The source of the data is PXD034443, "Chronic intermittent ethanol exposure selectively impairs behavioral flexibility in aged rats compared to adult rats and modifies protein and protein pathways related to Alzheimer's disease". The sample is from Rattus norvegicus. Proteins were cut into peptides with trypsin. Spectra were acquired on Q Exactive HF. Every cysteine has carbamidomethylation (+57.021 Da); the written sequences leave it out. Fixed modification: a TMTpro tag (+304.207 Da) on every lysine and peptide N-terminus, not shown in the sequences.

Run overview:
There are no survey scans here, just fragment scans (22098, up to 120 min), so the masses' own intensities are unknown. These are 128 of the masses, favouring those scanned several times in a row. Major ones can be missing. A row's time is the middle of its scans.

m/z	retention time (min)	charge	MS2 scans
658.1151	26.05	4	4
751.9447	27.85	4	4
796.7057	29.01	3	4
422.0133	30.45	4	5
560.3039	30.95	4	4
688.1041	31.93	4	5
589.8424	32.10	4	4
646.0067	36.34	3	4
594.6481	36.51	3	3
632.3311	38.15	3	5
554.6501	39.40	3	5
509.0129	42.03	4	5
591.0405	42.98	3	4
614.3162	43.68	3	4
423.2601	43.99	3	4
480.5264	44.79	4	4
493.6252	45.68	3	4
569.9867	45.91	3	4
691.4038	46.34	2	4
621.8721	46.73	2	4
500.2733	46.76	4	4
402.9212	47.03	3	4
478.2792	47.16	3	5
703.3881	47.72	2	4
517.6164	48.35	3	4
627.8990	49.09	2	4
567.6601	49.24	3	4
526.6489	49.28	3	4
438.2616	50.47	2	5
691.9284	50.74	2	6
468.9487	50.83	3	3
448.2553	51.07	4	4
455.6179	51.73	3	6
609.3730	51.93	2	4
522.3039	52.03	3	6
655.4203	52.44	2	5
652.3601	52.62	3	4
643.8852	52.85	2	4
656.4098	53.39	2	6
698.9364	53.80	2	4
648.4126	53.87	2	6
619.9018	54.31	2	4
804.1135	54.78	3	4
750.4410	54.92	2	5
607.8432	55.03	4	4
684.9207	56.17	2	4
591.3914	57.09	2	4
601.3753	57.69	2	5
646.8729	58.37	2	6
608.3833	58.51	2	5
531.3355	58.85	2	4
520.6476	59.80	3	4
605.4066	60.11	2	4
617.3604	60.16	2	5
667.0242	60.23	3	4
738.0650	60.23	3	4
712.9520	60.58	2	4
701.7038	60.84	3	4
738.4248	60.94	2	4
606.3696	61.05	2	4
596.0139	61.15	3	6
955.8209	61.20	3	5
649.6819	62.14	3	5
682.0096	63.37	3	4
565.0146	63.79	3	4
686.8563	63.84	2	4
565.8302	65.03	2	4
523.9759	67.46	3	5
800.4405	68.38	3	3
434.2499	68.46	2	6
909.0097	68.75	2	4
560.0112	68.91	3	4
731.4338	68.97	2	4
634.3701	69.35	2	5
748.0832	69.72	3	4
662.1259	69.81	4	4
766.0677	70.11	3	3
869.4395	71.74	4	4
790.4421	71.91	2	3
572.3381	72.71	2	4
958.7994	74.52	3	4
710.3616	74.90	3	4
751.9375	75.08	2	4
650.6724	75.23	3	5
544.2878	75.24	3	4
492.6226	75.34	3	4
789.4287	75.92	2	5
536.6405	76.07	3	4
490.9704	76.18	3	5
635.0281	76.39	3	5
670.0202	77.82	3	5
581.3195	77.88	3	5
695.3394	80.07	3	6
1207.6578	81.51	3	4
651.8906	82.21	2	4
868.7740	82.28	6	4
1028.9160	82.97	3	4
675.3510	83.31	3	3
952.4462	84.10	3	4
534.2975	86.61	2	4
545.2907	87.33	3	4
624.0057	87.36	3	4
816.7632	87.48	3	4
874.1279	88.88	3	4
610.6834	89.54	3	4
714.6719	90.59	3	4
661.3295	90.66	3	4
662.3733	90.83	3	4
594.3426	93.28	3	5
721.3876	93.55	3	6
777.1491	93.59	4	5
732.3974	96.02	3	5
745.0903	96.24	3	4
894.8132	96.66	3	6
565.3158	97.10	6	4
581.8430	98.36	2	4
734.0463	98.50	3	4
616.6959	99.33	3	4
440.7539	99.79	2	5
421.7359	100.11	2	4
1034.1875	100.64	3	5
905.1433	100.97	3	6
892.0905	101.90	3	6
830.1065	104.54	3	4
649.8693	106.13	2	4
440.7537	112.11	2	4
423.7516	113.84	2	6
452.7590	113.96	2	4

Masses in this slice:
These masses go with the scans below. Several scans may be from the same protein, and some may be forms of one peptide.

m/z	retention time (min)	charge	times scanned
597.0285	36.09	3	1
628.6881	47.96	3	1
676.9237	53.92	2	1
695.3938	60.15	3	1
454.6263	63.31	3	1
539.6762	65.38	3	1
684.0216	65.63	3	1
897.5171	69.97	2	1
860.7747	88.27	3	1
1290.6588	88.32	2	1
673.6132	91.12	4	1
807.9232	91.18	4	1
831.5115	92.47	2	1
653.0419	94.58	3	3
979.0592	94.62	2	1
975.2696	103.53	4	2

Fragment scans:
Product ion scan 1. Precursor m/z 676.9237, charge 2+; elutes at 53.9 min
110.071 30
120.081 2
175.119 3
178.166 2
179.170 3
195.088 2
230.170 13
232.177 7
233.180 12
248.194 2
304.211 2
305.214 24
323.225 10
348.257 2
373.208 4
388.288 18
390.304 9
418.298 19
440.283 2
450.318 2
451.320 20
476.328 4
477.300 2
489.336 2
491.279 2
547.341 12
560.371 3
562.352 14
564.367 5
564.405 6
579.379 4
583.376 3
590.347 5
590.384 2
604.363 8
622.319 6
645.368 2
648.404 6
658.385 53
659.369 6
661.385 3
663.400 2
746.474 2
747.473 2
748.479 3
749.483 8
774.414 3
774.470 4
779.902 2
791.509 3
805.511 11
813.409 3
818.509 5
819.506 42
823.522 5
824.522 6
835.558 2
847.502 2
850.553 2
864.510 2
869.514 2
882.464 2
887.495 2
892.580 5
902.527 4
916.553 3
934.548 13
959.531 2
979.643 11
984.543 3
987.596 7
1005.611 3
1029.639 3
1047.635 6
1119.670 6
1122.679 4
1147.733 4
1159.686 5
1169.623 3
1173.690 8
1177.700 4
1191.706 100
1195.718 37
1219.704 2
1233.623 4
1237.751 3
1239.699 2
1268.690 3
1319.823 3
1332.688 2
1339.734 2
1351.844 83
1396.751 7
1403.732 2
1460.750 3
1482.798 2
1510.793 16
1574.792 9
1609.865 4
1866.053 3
Leading candidate: LADGLQK, 80%; alternatively IADGLQK, 10%
From: Junction plakoglobin (Jup, Q6P0K8)
Peak assignments for the first candidate: whole tag = 305.214 | a1 = 390.304 | b1 = 418.298 | y1 = 451.320 | b2 = 489.336 | y2-NH3 = 562.352 | y2 = 579.379 | b3 = 604.363 | b4 = 661.385 | a5 = 746.474 | y4 = 749.483 | b5 = 774.470 | y5 = 864.510 | b6 = 902.527

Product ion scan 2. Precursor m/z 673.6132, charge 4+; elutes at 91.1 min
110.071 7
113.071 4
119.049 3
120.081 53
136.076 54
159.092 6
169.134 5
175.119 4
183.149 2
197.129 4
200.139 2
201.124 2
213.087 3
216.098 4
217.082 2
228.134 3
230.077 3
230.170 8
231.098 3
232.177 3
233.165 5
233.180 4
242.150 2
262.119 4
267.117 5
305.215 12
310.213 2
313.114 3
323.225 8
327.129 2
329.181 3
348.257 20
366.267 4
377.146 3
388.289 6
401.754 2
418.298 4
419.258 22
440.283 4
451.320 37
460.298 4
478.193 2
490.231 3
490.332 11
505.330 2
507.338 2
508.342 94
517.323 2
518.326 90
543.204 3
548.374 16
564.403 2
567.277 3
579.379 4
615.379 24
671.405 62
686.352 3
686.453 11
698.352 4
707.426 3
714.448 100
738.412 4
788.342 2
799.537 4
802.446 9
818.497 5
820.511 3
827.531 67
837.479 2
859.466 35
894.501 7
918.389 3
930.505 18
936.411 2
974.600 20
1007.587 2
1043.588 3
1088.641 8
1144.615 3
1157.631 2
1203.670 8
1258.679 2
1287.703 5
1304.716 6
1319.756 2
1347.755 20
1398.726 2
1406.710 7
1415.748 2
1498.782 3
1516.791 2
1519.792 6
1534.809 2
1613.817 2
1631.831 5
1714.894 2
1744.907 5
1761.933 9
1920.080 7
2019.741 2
Leading candidate: NVPVLFNDTETNLAGMYGK, 99%
From: Golgin subfamily A member 5 (Golga5, Q3ZU82)
Peak assignments: imm(F) = 120.081 | imm(Y) = 136.076 | internal-VP-CO = 169.134 | internal-VP = 197.129 | internal-NL-CO = 200.139 | internal-TE-H2O = 213.087 | internal-TN = 216.098 | internal-DT = 217.082 | internal-NL = 228.134 | internal-ND = 230.077 | internal-TE = 231.098 | internal-LAG = 242.150 | internal-FN = 262.119 | whole tag = 305.215 | internal-PVL = 310.213 | internal-TNL = 329.181 | internal-FND = 377.146 | b1 = 419.258 | y1 = 451.320 | internal-FNDT = 478.193 | internal-LFND = 490.231 | a2 = 490.332 | y2 = 508.342 | b2 = 518.326 | b3 = 615.379 | y3 = 671.405 | internal-PVLFND = 686.352 | a4 = 686.453 | b4 = 714.448 | a5 = 799.537 | y4 = 802.446 | b5 = 827.531 | y5 = 859.466 | y6 = 930.505 | b6 = 974.600 | y7 = 1043.588 | b7 = 1088.641 | y8 = 1157.631 | b8 = 1203.670 | y9 = 1258.679 | b9-NH3 = 1287.703 | b9 = 1304.716 | b10-H2O = 1415.748 | b11-H2O = 1516.791 | b11 = 1534.809 | b12-NH3 = 1631.831 | b13-NH3 = 1744.907 | b13 = 1761.933

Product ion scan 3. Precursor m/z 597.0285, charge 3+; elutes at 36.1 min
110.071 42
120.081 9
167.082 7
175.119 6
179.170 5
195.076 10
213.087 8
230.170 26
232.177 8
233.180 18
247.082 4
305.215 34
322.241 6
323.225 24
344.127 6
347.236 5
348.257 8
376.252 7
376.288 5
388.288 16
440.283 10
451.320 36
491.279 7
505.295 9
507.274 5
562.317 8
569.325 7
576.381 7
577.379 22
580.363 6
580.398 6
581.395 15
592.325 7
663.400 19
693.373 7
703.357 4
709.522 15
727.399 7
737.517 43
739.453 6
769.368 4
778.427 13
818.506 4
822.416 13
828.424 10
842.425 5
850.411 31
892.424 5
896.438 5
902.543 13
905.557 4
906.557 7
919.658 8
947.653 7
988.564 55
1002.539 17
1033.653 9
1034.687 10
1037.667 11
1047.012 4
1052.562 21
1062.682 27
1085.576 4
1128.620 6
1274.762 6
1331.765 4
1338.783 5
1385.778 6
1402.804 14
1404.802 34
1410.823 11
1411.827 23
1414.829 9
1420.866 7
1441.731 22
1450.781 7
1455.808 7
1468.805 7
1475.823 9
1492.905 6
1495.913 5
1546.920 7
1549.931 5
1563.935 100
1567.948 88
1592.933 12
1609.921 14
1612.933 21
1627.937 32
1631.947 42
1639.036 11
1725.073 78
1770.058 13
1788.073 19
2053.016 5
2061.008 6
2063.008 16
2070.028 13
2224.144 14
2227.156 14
Leading candidate: KPIDM(ox)EK, 90%
From: Trafficking protein particle complex subunit 10 (Trappc10, F1MAQ4)
Peak assignments: whole tag = 305.215 | y1 = 451.320 | y2 = 580.363 | y3-CH4SO = 663.400 | a1 = 709.522 | y3 = 727.399 | b1 = 737.517 | y4-CH4SO = 778.427 | y4 = 842.425 | a3 = 919.658 | b3 = 947.653 | y6-CH4SO = 988.564 | a4 = 1034.687 | y6 = 1052.562 | b4 = 1062.682 | b6-CH4SO = 1274.762

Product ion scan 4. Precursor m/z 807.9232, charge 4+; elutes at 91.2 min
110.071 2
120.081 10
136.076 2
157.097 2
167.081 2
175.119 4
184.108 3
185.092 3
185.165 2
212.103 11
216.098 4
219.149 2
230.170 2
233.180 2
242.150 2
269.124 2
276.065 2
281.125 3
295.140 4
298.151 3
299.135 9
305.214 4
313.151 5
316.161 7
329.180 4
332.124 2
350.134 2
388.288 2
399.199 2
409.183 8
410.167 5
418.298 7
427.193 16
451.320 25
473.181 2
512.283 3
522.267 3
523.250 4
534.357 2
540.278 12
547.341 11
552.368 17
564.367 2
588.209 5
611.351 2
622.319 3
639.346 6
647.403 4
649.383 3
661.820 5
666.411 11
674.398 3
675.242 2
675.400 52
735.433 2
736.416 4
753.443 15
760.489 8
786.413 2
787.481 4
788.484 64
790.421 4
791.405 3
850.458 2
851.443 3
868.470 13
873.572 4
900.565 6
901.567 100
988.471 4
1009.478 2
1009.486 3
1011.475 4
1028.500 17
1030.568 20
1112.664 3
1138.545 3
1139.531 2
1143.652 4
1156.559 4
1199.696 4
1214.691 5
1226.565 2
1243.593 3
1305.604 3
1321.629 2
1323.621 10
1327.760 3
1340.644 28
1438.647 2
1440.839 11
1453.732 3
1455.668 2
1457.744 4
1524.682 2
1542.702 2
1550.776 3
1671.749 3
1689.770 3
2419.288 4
Leading candidate: LEQILPNSQLVFSDPSQCDSNTK, 99%
From: F-BAR domain only protein 2 (Fcho2, D3ZYR1)
Peak assignments: imm(F) = 120.081 | internal-PS-CO = 157.097 | internal-PS-H2O = 167.081 | internal-PN-CO = 184.108 | internal-PS = 185.092 | internal-PN = 212.103 | internal-SQ = 216.098 | internal-QI = 242.150 | internal-CD = 276.065 | internal-PNS-H2O = 281.125 | internal-PSQ-H2O = 295.140 | internal-PNS = 299.135 | whole tag = 305.214 | internal-PSQ = 313.151 | internal-SQL = 329.180 | internal-FSD-H2O = 332.124 | internal-FSD = 350.134 | b1 = 418.298 | internal-PNSQ = 427.193 | y1 = 451.320 | internal-PSQC = 473.181 | y2-H2O = 534.357 | internal-PNSQL = 540.278 | b2 = 547.341 | y2 = 552.368 | internal-PSQCD = 588.209 | internal-PNSQLV = 639.346 | a3 = 647.403 | y3-NH3 = 649.383 | y9-H2O²⁺ = 661.820 | y3 = 666.411 | internal-PSQCDS = 675.242 | b3 = 675.400 | y4-H2O = 735.433 | y4-NH3 = 736.416 | y4 = 753.443 | a4 = 760.489 | b4 = 788.484 | y5-H2O = 850.458 | y5-NH3 = 851.443 | y5 = 868.470 | a5 = 873.572 | b5 = 901.567 | y6-NH3 = 1011.475 | y6 = 1028.500 | b7 = 1112.664 | y7-H2O = 1138.545 | y7-NH3 = 1139.531 | y7 = 1156.559 | b8 = 1199.696 | y8-NH3 = 1226.565 | y8 = 1243.593 | y9-NH3 = 1323.621 | b9 = 1327.760 | y9 = 1340.644 | y10-NH3 = 1438.647 | b10 = 1440.839 | y10 = 1455.668 | y11-H2O = 1524.682 | y11 = 1542.702 | y12-H2O = 1671.749 | y12 = 1689.770

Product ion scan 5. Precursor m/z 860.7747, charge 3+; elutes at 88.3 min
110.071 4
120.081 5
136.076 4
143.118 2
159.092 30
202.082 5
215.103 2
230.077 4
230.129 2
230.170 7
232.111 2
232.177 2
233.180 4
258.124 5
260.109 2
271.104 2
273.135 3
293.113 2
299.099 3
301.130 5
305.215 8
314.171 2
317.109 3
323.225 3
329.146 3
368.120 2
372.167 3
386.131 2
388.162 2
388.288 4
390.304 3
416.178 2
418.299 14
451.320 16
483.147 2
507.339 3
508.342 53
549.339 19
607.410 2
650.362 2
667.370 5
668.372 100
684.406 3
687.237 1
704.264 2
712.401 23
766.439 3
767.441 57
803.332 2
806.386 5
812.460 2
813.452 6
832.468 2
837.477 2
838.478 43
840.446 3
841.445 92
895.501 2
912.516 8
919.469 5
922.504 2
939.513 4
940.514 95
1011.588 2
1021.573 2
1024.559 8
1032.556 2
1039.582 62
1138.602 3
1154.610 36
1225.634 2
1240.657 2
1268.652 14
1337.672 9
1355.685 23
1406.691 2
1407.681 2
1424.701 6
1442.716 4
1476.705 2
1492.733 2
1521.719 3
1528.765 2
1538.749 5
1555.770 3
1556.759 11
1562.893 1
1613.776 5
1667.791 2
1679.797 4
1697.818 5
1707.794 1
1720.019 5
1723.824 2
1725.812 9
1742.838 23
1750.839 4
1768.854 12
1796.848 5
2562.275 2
Leading candidate: LMYEVVDNSSNWAVCGK, 99%
From: Trafficking protein particle complex subunit 10 (Trappc10, F1MAQ4)
Peak assignments: imm(Y) = 136.076 | imm(W) = 159.092 | internal-NS = 202.082 | internal-VD = 215.103 | internal-DN = 230.077 | internal-WA-CO = 230.129 | internal-VC-CO = 232.111 | internal-WA = 258.124 | internal-VC = 260.109 | internal-NW-CO = 273.135 | internal-YE = 293.113 | internal-DNS-H2O = 299.099 | internal-NW = 301.130 | whole tag = 305.215 | internal-VVD = 314.171 | internal-DNS = 317.109 | internal-VDN = 329.146 | internal-NWA = 372.167 | internal-SNW = 388.162 | a1 = 390.304 | internal-VDNS = 416.178 | b1 = 418.299 | y1 = 451.320 | y2 = 508.342 | b2 = 549.339 | y3-H2O = 650.362 | y3 = 668.372 | a3 = 684.406 | b3 = 712.401 | y4 = 767.441 | a4 = 813.452 | y5 = 838.478 | b4 = 841.445 | a5 = 912.516 | b5-H2O = 922.504 | b5 = 940.514 | a6 = 1011.588 | b6-H2O = 1021.573 | y6 = 1024.559 | b6 = 1039.582 | y7 = 1138.602 | b7 = 1154.610 | y8 = 1225.634 | a8 = 1240.657 | b8 = 1268.652 | b9-H2O = 1337.672 | b9 = 1355.685 | b10-H2O = 1424.701 | b10 = 1442.716 | a11 = 1528.765 | b11-H2O = 1538.749 | b11 = 1556.759 | b12-NH3 = 1725.812 | b12 = 1742.838 | b13-NH3 = 1796.848

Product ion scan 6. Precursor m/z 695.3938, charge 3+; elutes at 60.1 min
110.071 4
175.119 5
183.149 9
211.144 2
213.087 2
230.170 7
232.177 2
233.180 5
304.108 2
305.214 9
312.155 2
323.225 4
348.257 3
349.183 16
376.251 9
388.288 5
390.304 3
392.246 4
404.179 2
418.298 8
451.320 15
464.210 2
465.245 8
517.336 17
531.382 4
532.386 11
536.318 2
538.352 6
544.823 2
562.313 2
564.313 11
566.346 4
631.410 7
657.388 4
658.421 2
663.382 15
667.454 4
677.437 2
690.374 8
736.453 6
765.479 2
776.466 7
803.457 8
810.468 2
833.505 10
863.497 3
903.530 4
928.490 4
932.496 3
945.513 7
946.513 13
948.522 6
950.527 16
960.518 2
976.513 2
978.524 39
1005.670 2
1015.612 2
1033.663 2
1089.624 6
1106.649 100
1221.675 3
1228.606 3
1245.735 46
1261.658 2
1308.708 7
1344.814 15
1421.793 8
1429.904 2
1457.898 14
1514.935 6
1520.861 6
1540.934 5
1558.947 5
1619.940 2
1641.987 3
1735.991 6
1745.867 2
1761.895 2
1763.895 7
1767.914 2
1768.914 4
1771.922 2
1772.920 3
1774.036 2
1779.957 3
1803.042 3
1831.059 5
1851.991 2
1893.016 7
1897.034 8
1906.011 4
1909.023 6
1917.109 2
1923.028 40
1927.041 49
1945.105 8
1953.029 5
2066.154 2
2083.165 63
Leading candidate: CVVLSDPLKDSSR, 99%
From: Trafficking protein particle complex subunit 10 (Trappc10, F1MAQ4)
Peak assignments: y1 = 175.119 | whole tag = 305.214 | y3 = 349.183 | y4 = 464.210 | b1 = 465.245 | a2 = 536.318 | y7-H2O²⁺ = 544.823 | b2 = 564.313 | b3 = 663.382 | b4 = 776.466 | y12²⁺ = 810.468 | b5 = 863.497 | a6 = 950.527 | b6-H2O = 960.518 | b6 = 978.524 | y7-NH3 = 1089.624 | y7 = 1106.649 | y8 = 1221.675 | y9 = 1308.708 | y10 = 1421.793 | y11 = 1520.861 | y12 = 1619.940 | b10 = 1735.991 | b12-NH3 = 1893.016

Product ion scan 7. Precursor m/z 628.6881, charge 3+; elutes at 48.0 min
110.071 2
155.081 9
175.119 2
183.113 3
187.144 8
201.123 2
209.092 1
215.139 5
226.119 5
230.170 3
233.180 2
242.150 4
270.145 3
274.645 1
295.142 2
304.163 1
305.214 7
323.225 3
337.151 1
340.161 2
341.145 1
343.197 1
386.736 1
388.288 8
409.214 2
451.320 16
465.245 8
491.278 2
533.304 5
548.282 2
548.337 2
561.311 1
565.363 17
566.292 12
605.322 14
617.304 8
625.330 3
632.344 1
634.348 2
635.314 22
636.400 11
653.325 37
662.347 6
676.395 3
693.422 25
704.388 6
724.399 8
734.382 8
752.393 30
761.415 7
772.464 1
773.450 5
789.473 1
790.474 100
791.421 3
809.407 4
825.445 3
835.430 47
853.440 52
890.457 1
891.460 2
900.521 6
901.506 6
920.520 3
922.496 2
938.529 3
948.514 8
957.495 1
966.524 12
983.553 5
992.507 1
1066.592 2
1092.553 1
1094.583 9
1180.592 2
Leading candidate: CTSVTLQPGANK, 99%
From: Trafficking protein particle complex subunit 10 (Trappc10, F1MAQ4)
Peak assignments: internal-PG = 155.081 | internal-VT-H2O = 183.113 | internal-TL-CO = 187.144 | internal-VT = 201.123 | internal-TL = 215.139 | internal-QP = 226.119 | internal-LQ = 242.150 | whole tag = 305.214 | internal-PGAN = 340.161 | internal-TLQ = 343.197 | y1 = 451.320 | b1 = 465.245 | b2-H2O = 548.282 | y2-NH3 = 548.337 | y2 = 565.363 | b2 = 566.292 | a3 = 625.330 | b3-H2O = 635.314 | y3 = 636.400 | b3 = 653.325 | y4-NH3 = 676.395 | y4 = 693.422 | a4 = 724.399 | b4-H2O = 734.382 | b4 = 752.393 | y5-NH3 = 773.450 | y5 = 790.474 | a5 = 825.445 | b5-H2O = 835.430 | b5 = 853.440 | y6-NH3 = 901.506 | a6 = 938.529 | b6-H2O = 948.514 | b6 = 966.524 | a7 = 1066.592 | b7 = 1094.583

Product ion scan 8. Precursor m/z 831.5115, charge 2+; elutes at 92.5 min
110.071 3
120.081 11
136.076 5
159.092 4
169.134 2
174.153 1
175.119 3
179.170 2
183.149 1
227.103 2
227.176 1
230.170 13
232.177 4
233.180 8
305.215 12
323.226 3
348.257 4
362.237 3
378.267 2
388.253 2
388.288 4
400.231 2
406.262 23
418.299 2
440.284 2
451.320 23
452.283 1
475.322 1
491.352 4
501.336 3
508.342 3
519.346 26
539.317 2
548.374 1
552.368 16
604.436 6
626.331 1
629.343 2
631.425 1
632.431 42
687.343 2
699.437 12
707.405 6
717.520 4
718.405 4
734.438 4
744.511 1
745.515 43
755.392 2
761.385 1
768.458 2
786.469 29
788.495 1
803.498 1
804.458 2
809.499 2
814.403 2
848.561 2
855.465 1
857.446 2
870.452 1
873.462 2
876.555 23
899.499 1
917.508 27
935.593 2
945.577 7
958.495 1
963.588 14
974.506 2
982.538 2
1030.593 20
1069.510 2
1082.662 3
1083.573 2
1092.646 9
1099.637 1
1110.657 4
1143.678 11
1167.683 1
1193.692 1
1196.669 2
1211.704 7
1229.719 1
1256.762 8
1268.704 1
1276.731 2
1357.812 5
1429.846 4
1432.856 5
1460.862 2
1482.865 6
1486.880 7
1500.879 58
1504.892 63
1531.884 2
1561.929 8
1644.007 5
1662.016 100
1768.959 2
Leading candidate: TLLLMSFTK, 99%
From: Trafficking protein particle complex subunit 10 (Trappc10, F1MAQ4)
Peak assignments: imm(F) = 120.081 | internal-LL = 227.176 | whole tag = 305.215 | a1 = 378.267 | b1 = 406.262 | y1 = 451.320 | a2 = 491.352 | b2-H2O = 501.336 | b2 = 519.346 | y2 = 552.368 | a3 = 604.436 | b3 = 632.431 | y3 = 699.437 | a4 = 717.520 | b4 = 745.515 | y4-H2O = 768.458 | y4 = 786.469 | a5 = 848.561 | b5 = 876.555 | y5-H2O = 899.499 | y5 = 917.508 | a6 = 935.593 | b6-H2O = 945.577 | b6 = 963.588 | y6 = 1030.593 | a7 = 1082.662 | b7-H2O = 1092.646 | b7 = 1110.657 | y7 = 1143.678 | b8-H2O = 1193.692 | b8 = 1211.704 | y8 = 1256.762 | p = 1662.016

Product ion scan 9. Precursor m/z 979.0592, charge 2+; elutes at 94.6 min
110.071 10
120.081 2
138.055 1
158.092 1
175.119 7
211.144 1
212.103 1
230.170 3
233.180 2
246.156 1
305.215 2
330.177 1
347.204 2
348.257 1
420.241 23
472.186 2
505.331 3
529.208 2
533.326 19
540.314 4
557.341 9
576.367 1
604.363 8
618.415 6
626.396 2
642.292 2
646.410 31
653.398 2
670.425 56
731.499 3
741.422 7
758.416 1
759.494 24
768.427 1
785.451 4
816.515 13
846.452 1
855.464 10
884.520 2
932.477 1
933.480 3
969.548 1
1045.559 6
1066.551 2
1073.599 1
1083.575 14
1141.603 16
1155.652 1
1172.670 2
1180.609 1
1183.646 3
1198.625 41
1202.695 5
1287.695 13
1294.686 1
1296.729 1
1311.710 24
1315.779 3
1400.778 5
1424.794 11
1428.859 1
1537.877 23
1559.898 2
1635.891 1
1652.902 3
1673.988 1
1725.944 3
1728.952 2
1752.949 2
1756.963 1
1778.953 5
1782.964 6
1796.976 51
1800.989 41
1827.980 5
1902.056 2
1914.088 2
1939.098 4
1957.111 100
Leading candidate: DLLLGPCVDLPLTAR, 99%
From: Rho guanine nucleotide exchange factor 2 (Arhgef2, Q5FVC2)
Peak assignments: y1-NH3 = 158.092 | y1 = 175.119 | internal-LP = 211.144 | y2 = 246.156 | whole tag = 305.215 | y3-NH3 = 330.177 | y3 = 347.204 | b1 = 420.241 | internal-PCVD = 472.186 | a2 = 505.331 | b2 = 533.326 | y5-NH3 = 540.314 | y5 = 557.341 | a3 = 618.415 | b3 = 646.410 | y6-NH3 = 653.398 | y6 = 670.425 | a4 = 731.499 | b4 = 759.494 | y7-NH3 = 768.427 | y7 = 785.451 | b5 = 816.515 | y8 = 884.520 | b7 = 1073.599 | y10 = 1141.603 | b8 = 1172.670 | y11-H2O = 1180.609 | y11 = 1198.625 | b9 = 1287.695 | y12-NH3 = 1294.686 | y12 = 1311.710 | b10 = 1400.778 | y13 = 1424.794 | y14 = 1537.877 | p = 1957.111

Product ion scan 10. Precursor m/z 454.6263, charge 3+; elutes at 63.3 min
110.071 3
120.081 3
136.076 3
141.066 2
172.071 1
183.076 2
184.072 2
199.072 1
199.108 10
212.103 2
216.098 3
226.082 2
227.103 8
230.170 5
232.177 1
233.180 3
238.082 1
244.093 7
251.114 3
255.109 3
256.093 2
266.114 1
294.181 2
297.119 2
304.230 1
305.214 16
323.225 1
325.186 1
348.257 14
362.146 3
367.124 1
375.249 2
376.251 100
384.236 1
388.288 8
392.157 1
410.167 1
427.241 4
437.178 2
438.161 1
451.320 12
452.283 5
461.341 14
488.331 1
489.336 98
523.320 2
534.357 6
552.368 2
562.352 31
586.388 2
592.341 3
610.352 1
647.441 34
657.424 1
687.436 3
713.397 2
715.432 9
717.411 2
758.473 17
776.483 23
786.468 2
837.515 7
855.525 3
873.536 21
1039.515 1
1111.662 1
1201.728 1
Leading candidate: ALPPDLK, 15%; alternatively ALPPDIK, 15%
From: Succinate dehydrogenase assembly factor 3, mitochondrial (Sdhaf3, Q6TUF2), if the peptide is right
Peak assignments for the first candidate: whole tag = 305.214 | a1 = 348.257 | b1 = 376.251 | y1 = 451.320 | a2 = 461.341 | b2 = 489.336 | b3 = 586.388 | y4-H2O = 758.473 | y4 = 776.483 | y5-H2O = 855.525 | y5 = 873.536

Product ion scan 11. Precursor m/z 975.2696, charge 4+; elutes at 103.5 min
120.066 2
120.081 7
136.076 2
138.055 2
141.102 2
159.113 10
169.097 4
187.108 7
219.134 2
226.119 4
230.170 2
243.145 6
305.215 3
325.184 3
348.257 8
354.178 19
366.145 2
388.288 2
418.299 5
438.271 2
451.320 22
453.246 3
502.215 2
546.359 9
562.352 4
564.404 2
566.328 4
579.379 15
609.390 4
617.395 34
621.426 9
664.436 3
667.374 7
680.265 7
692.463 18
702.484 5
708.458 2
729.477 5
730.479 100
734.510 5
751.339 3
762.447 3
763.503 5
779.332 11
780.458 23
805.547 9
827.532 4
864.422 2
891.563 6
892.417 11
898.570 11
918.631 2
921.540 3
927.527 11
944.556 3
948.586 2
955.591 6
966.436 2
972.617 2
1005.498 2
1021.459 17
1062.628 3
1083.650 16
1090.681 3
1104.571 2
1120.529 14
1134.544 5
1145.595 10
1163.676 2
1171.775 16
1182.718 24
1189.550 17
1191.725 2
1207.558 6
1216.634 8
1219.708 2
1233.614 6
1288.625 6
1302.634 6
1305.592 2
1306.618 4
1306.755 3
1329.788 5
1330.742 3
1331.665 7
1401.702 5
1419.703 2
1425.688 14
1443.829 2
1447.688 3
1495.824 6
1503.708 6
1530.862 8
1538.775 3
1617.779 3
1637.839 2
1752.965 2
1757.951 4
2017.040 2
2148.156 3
Leading candidate: LQALPAGQVFNSSTGMQILVIPSQDDHVLEVSVT, 99%
From: Trafficking protein particle complex subunit 10 (Trappc10, F1MAQ4)
Peak assignments: y1 = 120.066 | imm(F) = 120.081 | y2 = 219.134 | internal-PAG = 226.119 | whole tag = 305.215 | internal-PAGQ = 354.178 | b1 = 418.299 | internal-PAGQV = 453.246 | b2 = 546.359 | b3 = 617.395 | internal-PSQDDH = 680.265 | a4 = 702.484 | b4 = 730.479 | b5 = 827.532 | b6 = 898.570 | b7 = 955.591 | b8 = 1083.650 | b9 = 1182.718 | b10 = 1329.788 | y13 = 1425.688 | b11 = 1443.829 | b12 = 1530.862 | y14 = 1538.775 | y15 = 1637.839 | b15-H2O = 1757.951 | b17-H2O = 2017.040 | b18 = 2148.156
Likely co-fragmented peptide: VIFVQGGGTGQFSAVPLNLIGLK, charge 3, m/z 975.25; its peaks: y1 = 451.320 | y2 = 564.404 | y3 = 621.426 | b3 = 664.436 | y4 = 734.510 | b4 = 763.503 | b5 = 891.563 | b6 = 948.586 | b8 = 1062.628 | b9 = 1163.676 | y8 = 1171.775 | b12 = 1495.824 | b15 = 1752.965

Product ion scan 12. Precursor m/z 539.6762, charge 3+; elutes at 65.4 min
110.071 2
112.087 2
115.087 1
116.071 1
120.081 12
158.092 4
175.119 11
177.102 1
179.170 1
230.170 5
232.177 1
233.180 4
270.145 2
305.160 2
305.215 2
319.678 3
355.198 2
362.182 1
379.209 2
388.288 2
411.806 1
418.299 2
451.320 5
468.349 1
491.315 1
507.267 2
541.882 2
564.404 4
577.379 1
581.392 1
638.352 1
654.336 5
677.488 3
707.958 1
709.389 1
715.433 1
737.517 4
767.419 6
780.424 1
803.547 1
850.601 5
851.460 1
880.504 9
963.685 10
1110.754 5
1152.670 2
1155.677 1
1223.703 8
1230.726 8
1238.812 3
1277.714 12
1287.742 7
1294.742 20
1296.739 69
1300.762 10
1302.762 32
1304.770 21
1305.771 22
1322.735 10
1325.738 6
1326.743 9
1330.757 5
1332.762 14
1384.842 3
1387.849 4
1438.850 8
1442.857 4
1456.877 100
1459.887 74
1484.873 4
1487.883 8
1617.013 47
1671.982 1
Leading candidate: KLLFQGFR, 90%
From: non-specific serine/threonine protein kinase (Braf, A0ABK0LDY4)
Peak assignments: imm(R-NH3) = 112.087 | imm(F) = 120.081 | y1-NH3 = 158.092 | y1 = 175.119 | y2-NH3 = 305.160 | whole tag = 305.215 | y3-NH3 = 362.182 | y3 = 379.209 | y4 = 507.267 | y5 = 654.336 | b1 = 737.517 | y6 = 767.419 | b2 = 850.601 | y7 = 880.504 | b3 = 963.685 | b4 = 1110.754 | b5 = 1238.812 | p = 1617.013

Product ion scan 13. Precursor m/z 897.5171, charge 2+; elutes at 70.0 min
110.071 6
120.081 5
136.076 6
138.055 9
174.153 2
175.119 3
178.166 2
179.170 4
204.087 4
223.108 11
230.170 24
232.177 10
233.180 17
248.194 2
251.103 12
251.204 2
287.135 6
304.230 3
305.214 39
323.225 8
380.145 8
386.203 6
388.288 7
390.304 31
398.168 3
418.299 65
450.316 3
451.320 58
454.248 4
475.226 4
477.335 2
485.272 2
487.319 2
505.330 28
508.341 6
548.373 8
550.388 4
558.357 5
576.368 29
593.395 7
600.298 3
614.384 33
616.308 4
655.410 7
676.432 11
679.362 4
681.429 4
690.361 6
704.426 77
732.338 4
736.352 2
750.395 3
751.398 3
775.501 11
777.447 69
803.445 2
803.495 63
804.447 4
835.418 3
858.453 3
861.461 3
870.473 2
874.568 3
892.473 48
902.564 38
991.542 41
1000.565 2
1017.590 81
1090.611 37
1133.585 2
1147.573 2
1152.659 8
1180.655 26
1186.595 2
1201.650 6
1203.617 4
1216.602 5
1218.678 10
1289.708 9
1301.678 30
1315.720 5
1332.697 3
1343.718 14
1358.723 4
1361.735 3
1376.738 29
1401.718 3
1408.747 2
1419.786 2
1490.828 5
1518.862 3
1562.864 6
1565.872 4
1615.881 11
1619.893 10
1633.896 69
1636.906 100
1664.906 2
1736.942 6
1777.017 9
Leading candidate: ISAQVVDYYK, 99%
From: Tyrosine-protein phosphatase non-receptor type 23 (Ptpn23, O88902)
Peak assignments: imm(Y) = 136.076 | internal-SAQ = 287.135 | whole tag = 305.214 | internal-SAQV = 386.203 | a1 = 390.304 | b1 = 418.299 | y1 = 451.320 | a2 = 477.335 | b2-H2O = 487.319 | b2 = 505.330 | a3 = 548.373 | b3-H2O = 558.357 | b3 = 576.368 | y2 = 614.384 | a4 = 676.432 | b4 = 704.426 | a5 = 775.501 | y3 = 777.447 | b5 = 803.495 | a6 = 874.568 | y4 = 892.473 | b6 = 902.564 | y5 = 991.542 | b7-NH3 = 1000.565 | b7 = 1017.590 | y6 = 1090.611 | a8 = 1152.659 | b8 = 1180.655 | y7-NH3 = 1201.650 | y7 = 1218.678 | y8 = 1289.708 | a9 = 1315.720 | b9 = 1343.718 | y9-H2O = 1358.723 | y9 = 1376.738

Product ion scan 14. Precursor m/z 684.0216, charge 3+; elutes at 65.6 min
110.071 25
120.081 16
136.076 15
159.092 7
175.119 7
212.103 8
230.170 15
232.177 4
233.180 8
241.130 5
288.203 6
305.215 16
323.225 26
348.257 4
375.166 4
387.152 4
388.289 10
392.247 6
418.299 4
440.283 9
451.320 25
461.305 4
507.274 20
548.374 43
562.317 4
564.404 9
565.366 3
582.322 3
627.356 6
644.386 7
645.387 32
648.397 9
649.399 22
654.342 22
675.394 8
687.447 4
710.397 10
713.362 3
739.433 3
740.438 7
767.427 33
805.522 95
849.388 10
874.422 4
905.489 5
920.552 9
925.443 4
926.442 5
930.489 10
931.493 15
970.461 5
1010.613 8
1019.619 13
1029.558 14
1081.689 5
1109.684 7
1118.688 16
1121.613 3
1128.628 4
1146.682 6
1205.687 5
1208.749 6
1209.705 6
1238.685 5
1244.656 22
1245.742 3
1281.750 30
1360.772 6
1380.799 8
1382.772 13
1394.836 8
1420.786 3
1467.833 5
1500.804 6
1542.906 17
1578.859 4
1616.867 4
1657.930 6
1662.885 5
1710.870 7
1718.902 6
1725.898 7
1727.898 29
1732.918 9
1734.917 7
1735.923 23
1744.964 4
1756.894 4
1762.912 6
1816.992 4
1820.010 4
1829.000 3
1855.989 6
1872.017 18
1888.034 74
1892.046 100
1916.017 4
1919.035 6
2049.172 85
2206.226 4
Leading candidate: NYMAEGWALPVTHTR, 90%
From: Trafficking protein particle complex subunit 10 (Trappc10, F1MAQ4)
Peak assignments: imm(H) = 110.071 | imm(Y) = 136.076 | imm(W) = 159.092 | y1 = 175.119 | whole tag = 305.215 | b2 = 582.322 | y6 = 710.397 | b3 = 713.362 | b6 = 970.461 | b13-H2O = 1756.894
Likely co-fragmented peptide: SDFIYVVDTRPK, charge 3, m/z 683.39; its peaks: y1 = 451.320 | b2 = 507.274 | y2 = 548.374 | b3 = 654.342 | b4 = 767.427 | y4 = 805.522 | y5 = 920.552 | b5 = 930.489 | y6 = 1019.619 | b6 = 1029.558 | y7 = 1118.688 | b7 = 1128.628 | y8 = 1281.750 | y9 = 1394.836 | b10 = 1500.804

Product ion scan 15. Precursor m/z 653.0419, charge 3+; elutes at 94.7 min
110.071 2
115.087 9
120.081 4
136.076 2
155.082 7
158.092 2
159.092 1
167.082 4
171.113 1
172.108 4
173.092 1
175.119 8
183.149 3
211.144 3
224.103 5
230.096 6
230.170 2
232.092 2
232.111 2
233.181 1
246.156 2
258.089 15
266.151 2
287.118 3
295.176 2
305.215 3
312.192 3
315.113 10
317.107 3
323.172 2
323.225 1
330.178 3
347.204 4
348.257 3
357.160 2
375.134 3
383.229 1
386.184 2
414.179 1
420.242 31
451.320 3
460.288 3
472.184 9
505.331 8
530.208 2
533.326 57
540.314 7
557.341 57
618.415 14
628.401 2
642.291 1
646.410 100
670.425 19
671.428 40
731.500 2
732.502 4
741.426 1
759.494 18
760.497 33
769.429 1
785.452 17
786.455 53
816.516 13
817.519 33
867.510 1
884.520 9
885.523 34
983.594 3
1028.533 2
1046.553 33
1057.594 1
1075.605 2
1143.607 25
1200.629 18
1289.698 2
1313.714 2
Same neutral mass as scan 9, at another charge and at about the same time. Shared peaks include scan 9's b5, y1, y2, y3, y5, y6, y7 and y8.
Leading candidate: DLLLGPCVDLPLTAR, 99%
From: Rho guanine nucleotide exchange factor 2 (Arhgef2, Q5FVC2)
Peak assignments: internal-GP = 155.082 | y1-NH3 = 158.092 | internal-LG = 171.113 | internal-TA = 173.092 | y1 = 175.119 | internal-LP-CO = 183.149 | internal-LP = 211.144 | internal-PC-CO = 230.096 | y2 = 246.156 | internal-PC = 258.089 | whole tag = 305.215 | internal-PLT = 312.192 | internal-GPC = 315.113 | y3-NH3 = 330.178 | y3 = 347.204 | internal-PCV = 357.160 | internal-CVD = 375.134 | internal-PLTA = 383.229 | internal-GPCV = 414.179 | b1 = 420.242 | y4 = 460.288 | internal-PCVD = 472.184 | a2 = 505.331 | b2 = 533.326 | y5-NH3 = 540.314 | y5 = 557.341 | a3 = 618.415 | b3-H2O = 628.401 | b3 = 646.410 | y6 = 670.425 | a4 = 731.500 | b4 = 759.494 | y7 = 785.452 | b5 = 816.516 | y8 = 884.520

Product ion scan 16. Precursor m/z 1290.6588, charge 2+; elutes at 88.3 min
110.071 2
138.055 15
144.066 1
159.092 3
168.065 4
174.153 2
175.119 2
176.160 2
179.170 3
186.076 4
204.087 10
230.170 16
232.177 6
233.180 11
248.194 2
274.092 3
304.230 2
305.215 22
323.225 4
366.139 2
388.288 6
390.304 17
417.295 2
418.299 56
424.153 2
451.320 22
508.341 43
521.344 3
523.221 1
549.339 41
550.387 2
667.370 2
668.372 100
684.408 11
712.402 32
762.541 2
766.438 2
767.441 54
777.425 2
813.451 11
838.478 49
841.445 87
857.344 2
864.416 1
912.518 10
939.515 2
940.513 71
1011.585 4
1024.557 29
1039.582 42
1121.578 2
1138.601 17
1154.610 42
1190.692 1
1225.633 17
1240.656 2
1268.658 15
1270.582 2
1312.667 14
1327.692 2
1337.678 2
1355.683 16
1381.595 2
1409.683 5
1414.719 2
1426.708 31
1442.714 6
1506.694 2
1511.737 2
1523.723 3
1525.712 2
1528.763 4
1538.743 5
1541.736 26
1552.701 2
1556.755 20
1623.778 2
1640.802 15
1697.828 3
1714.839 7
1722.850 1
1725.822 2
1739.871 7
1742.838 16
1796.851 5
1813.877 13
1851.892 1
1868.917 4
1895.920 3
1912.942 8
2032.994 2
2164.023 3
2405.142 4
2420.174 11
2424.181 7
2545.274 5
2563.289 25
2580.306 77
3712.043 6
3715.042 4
Same neutral mass as scan 5, in a different charge state and at about the same time. The peaks in common include scan 5's y1, y2, y3, y4, y5, y6, y7 and y8.
Leading candidate: LMYEVVDNSSNWAVCGK, 99%
From: Trafficking protein particle complex subunit 10 (Trappc10, F1MAQ4)
Peak assignments: imm(W) = 159.092 | whole tag = 305.215 | a1 = 390.304 | b1 = 418.299 | internal-MYE = 424.153 | y1 = 451.320 | y2 = 508.341 | a2 = 521.344 | internal-MYEV = 523.221 | b2 = 549.339 | y3 = 668.372 | a3 = 684.408 | b3 = 712.402 | y4 = 767.441 | a4 = 813.451 | y5 = 838.478 | b4 = 841.445 | a5 = 912.518 | b5 = 940.513 | a6 = 1011.585 | y6 = 1024.557 | b6 = 1039.582 | y7-NH3 = 1121.578 | y7 = 1138.601 | b7 = 1154.610 | y8 = 1225.633 | a8 = 1240.656 | b8 = 1268.658 | y9 = 1312.667 | a9 = 1327.692 | b9-H2O = 1337.678 | b9 = 1355.683 | y10-NH3 = 1409.683 | a10 = 1414.719 | y10 = 1426.708 | b10 = 1442.714 | y11-H2O = 1523.723 | a11 = 1528.763 | b11-H2O = 1538.743 | y11 = 1541.736 | b11 = 1556.755 | y12-NH3 = 1623.778 | y12 = 1640.802 | a12 = 1714.839 | y13-NH3 = 1722.850 | b12-NH3 = 1725.822 | y13 = 1739.871 | b12 = 1742.838 | b13-NH3 = 1796.851 | b13 = 1813.877 | y14-NH3 = 1851.892 | y14 = 1868.917 | b14-NH3 = 1895.920 | b14 = 1912.942 | p = 2580.306

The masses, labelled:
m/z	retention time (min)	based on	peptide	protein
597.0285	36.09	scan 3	KPIDM(ox)EK	Trappc10
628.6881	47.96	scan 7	CTSVTLQPGANK	Trappc10
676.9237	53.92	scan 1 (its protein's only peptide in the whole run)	LADGLQK (I or L uncertain)	Jup (rests on one peptide)
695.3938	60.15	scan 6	CVVLSDPLKDSSR	Trappc10
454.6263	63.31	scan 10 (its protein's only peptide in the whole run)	ALPPDLK (only a guess)	Sdhaf3, if the peptide is right (rests on one peptide)
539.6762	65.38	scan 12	KLLFQGFR	Braf
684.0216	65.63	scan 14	NYMAEGWALPVTHTR	Trappc10
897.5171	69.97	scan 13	ISAQVVDYYK	Ptpn23
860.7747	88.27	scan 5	LMYEVVDNSSNWAVCGK	Trappc10
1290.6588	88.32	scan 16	LMYEVVDNSSNWAVCGK	Trappc10
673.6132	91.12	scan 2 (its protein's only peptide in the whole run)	NVPVLFNDTETNLAGMYGK	Golga5 (rests on one peptide)
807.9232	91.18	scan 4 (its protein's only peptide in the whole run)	LEQILPNSQLVFSDPSQCDSNTK	Fcho2 (rests on one peptide)
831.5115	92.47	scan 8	TLLLMSFTK	Trappc10
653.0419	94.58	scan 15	DLLLGPCVDLPLTAR	Arhgef2
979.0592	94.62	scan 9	DLLLGPCVDLPLTAR	Arhgef2
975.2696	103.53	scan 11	LQALPAGQVFNSSTGMQILVIPSQDDHVLEVSVT	Trappc10

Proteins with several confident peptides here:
- Scans 3, 5, 6, 7, 8, 11, 14 and 16: 7 peptides of Trafficking protein particle complex subunit 10 (Trappc10, F1MAQ4). These scans cover residues 162-174, 188-196, 286-292, 508-522, 729-740, 1112-1128 and 1226-1259 of its 1259 residues.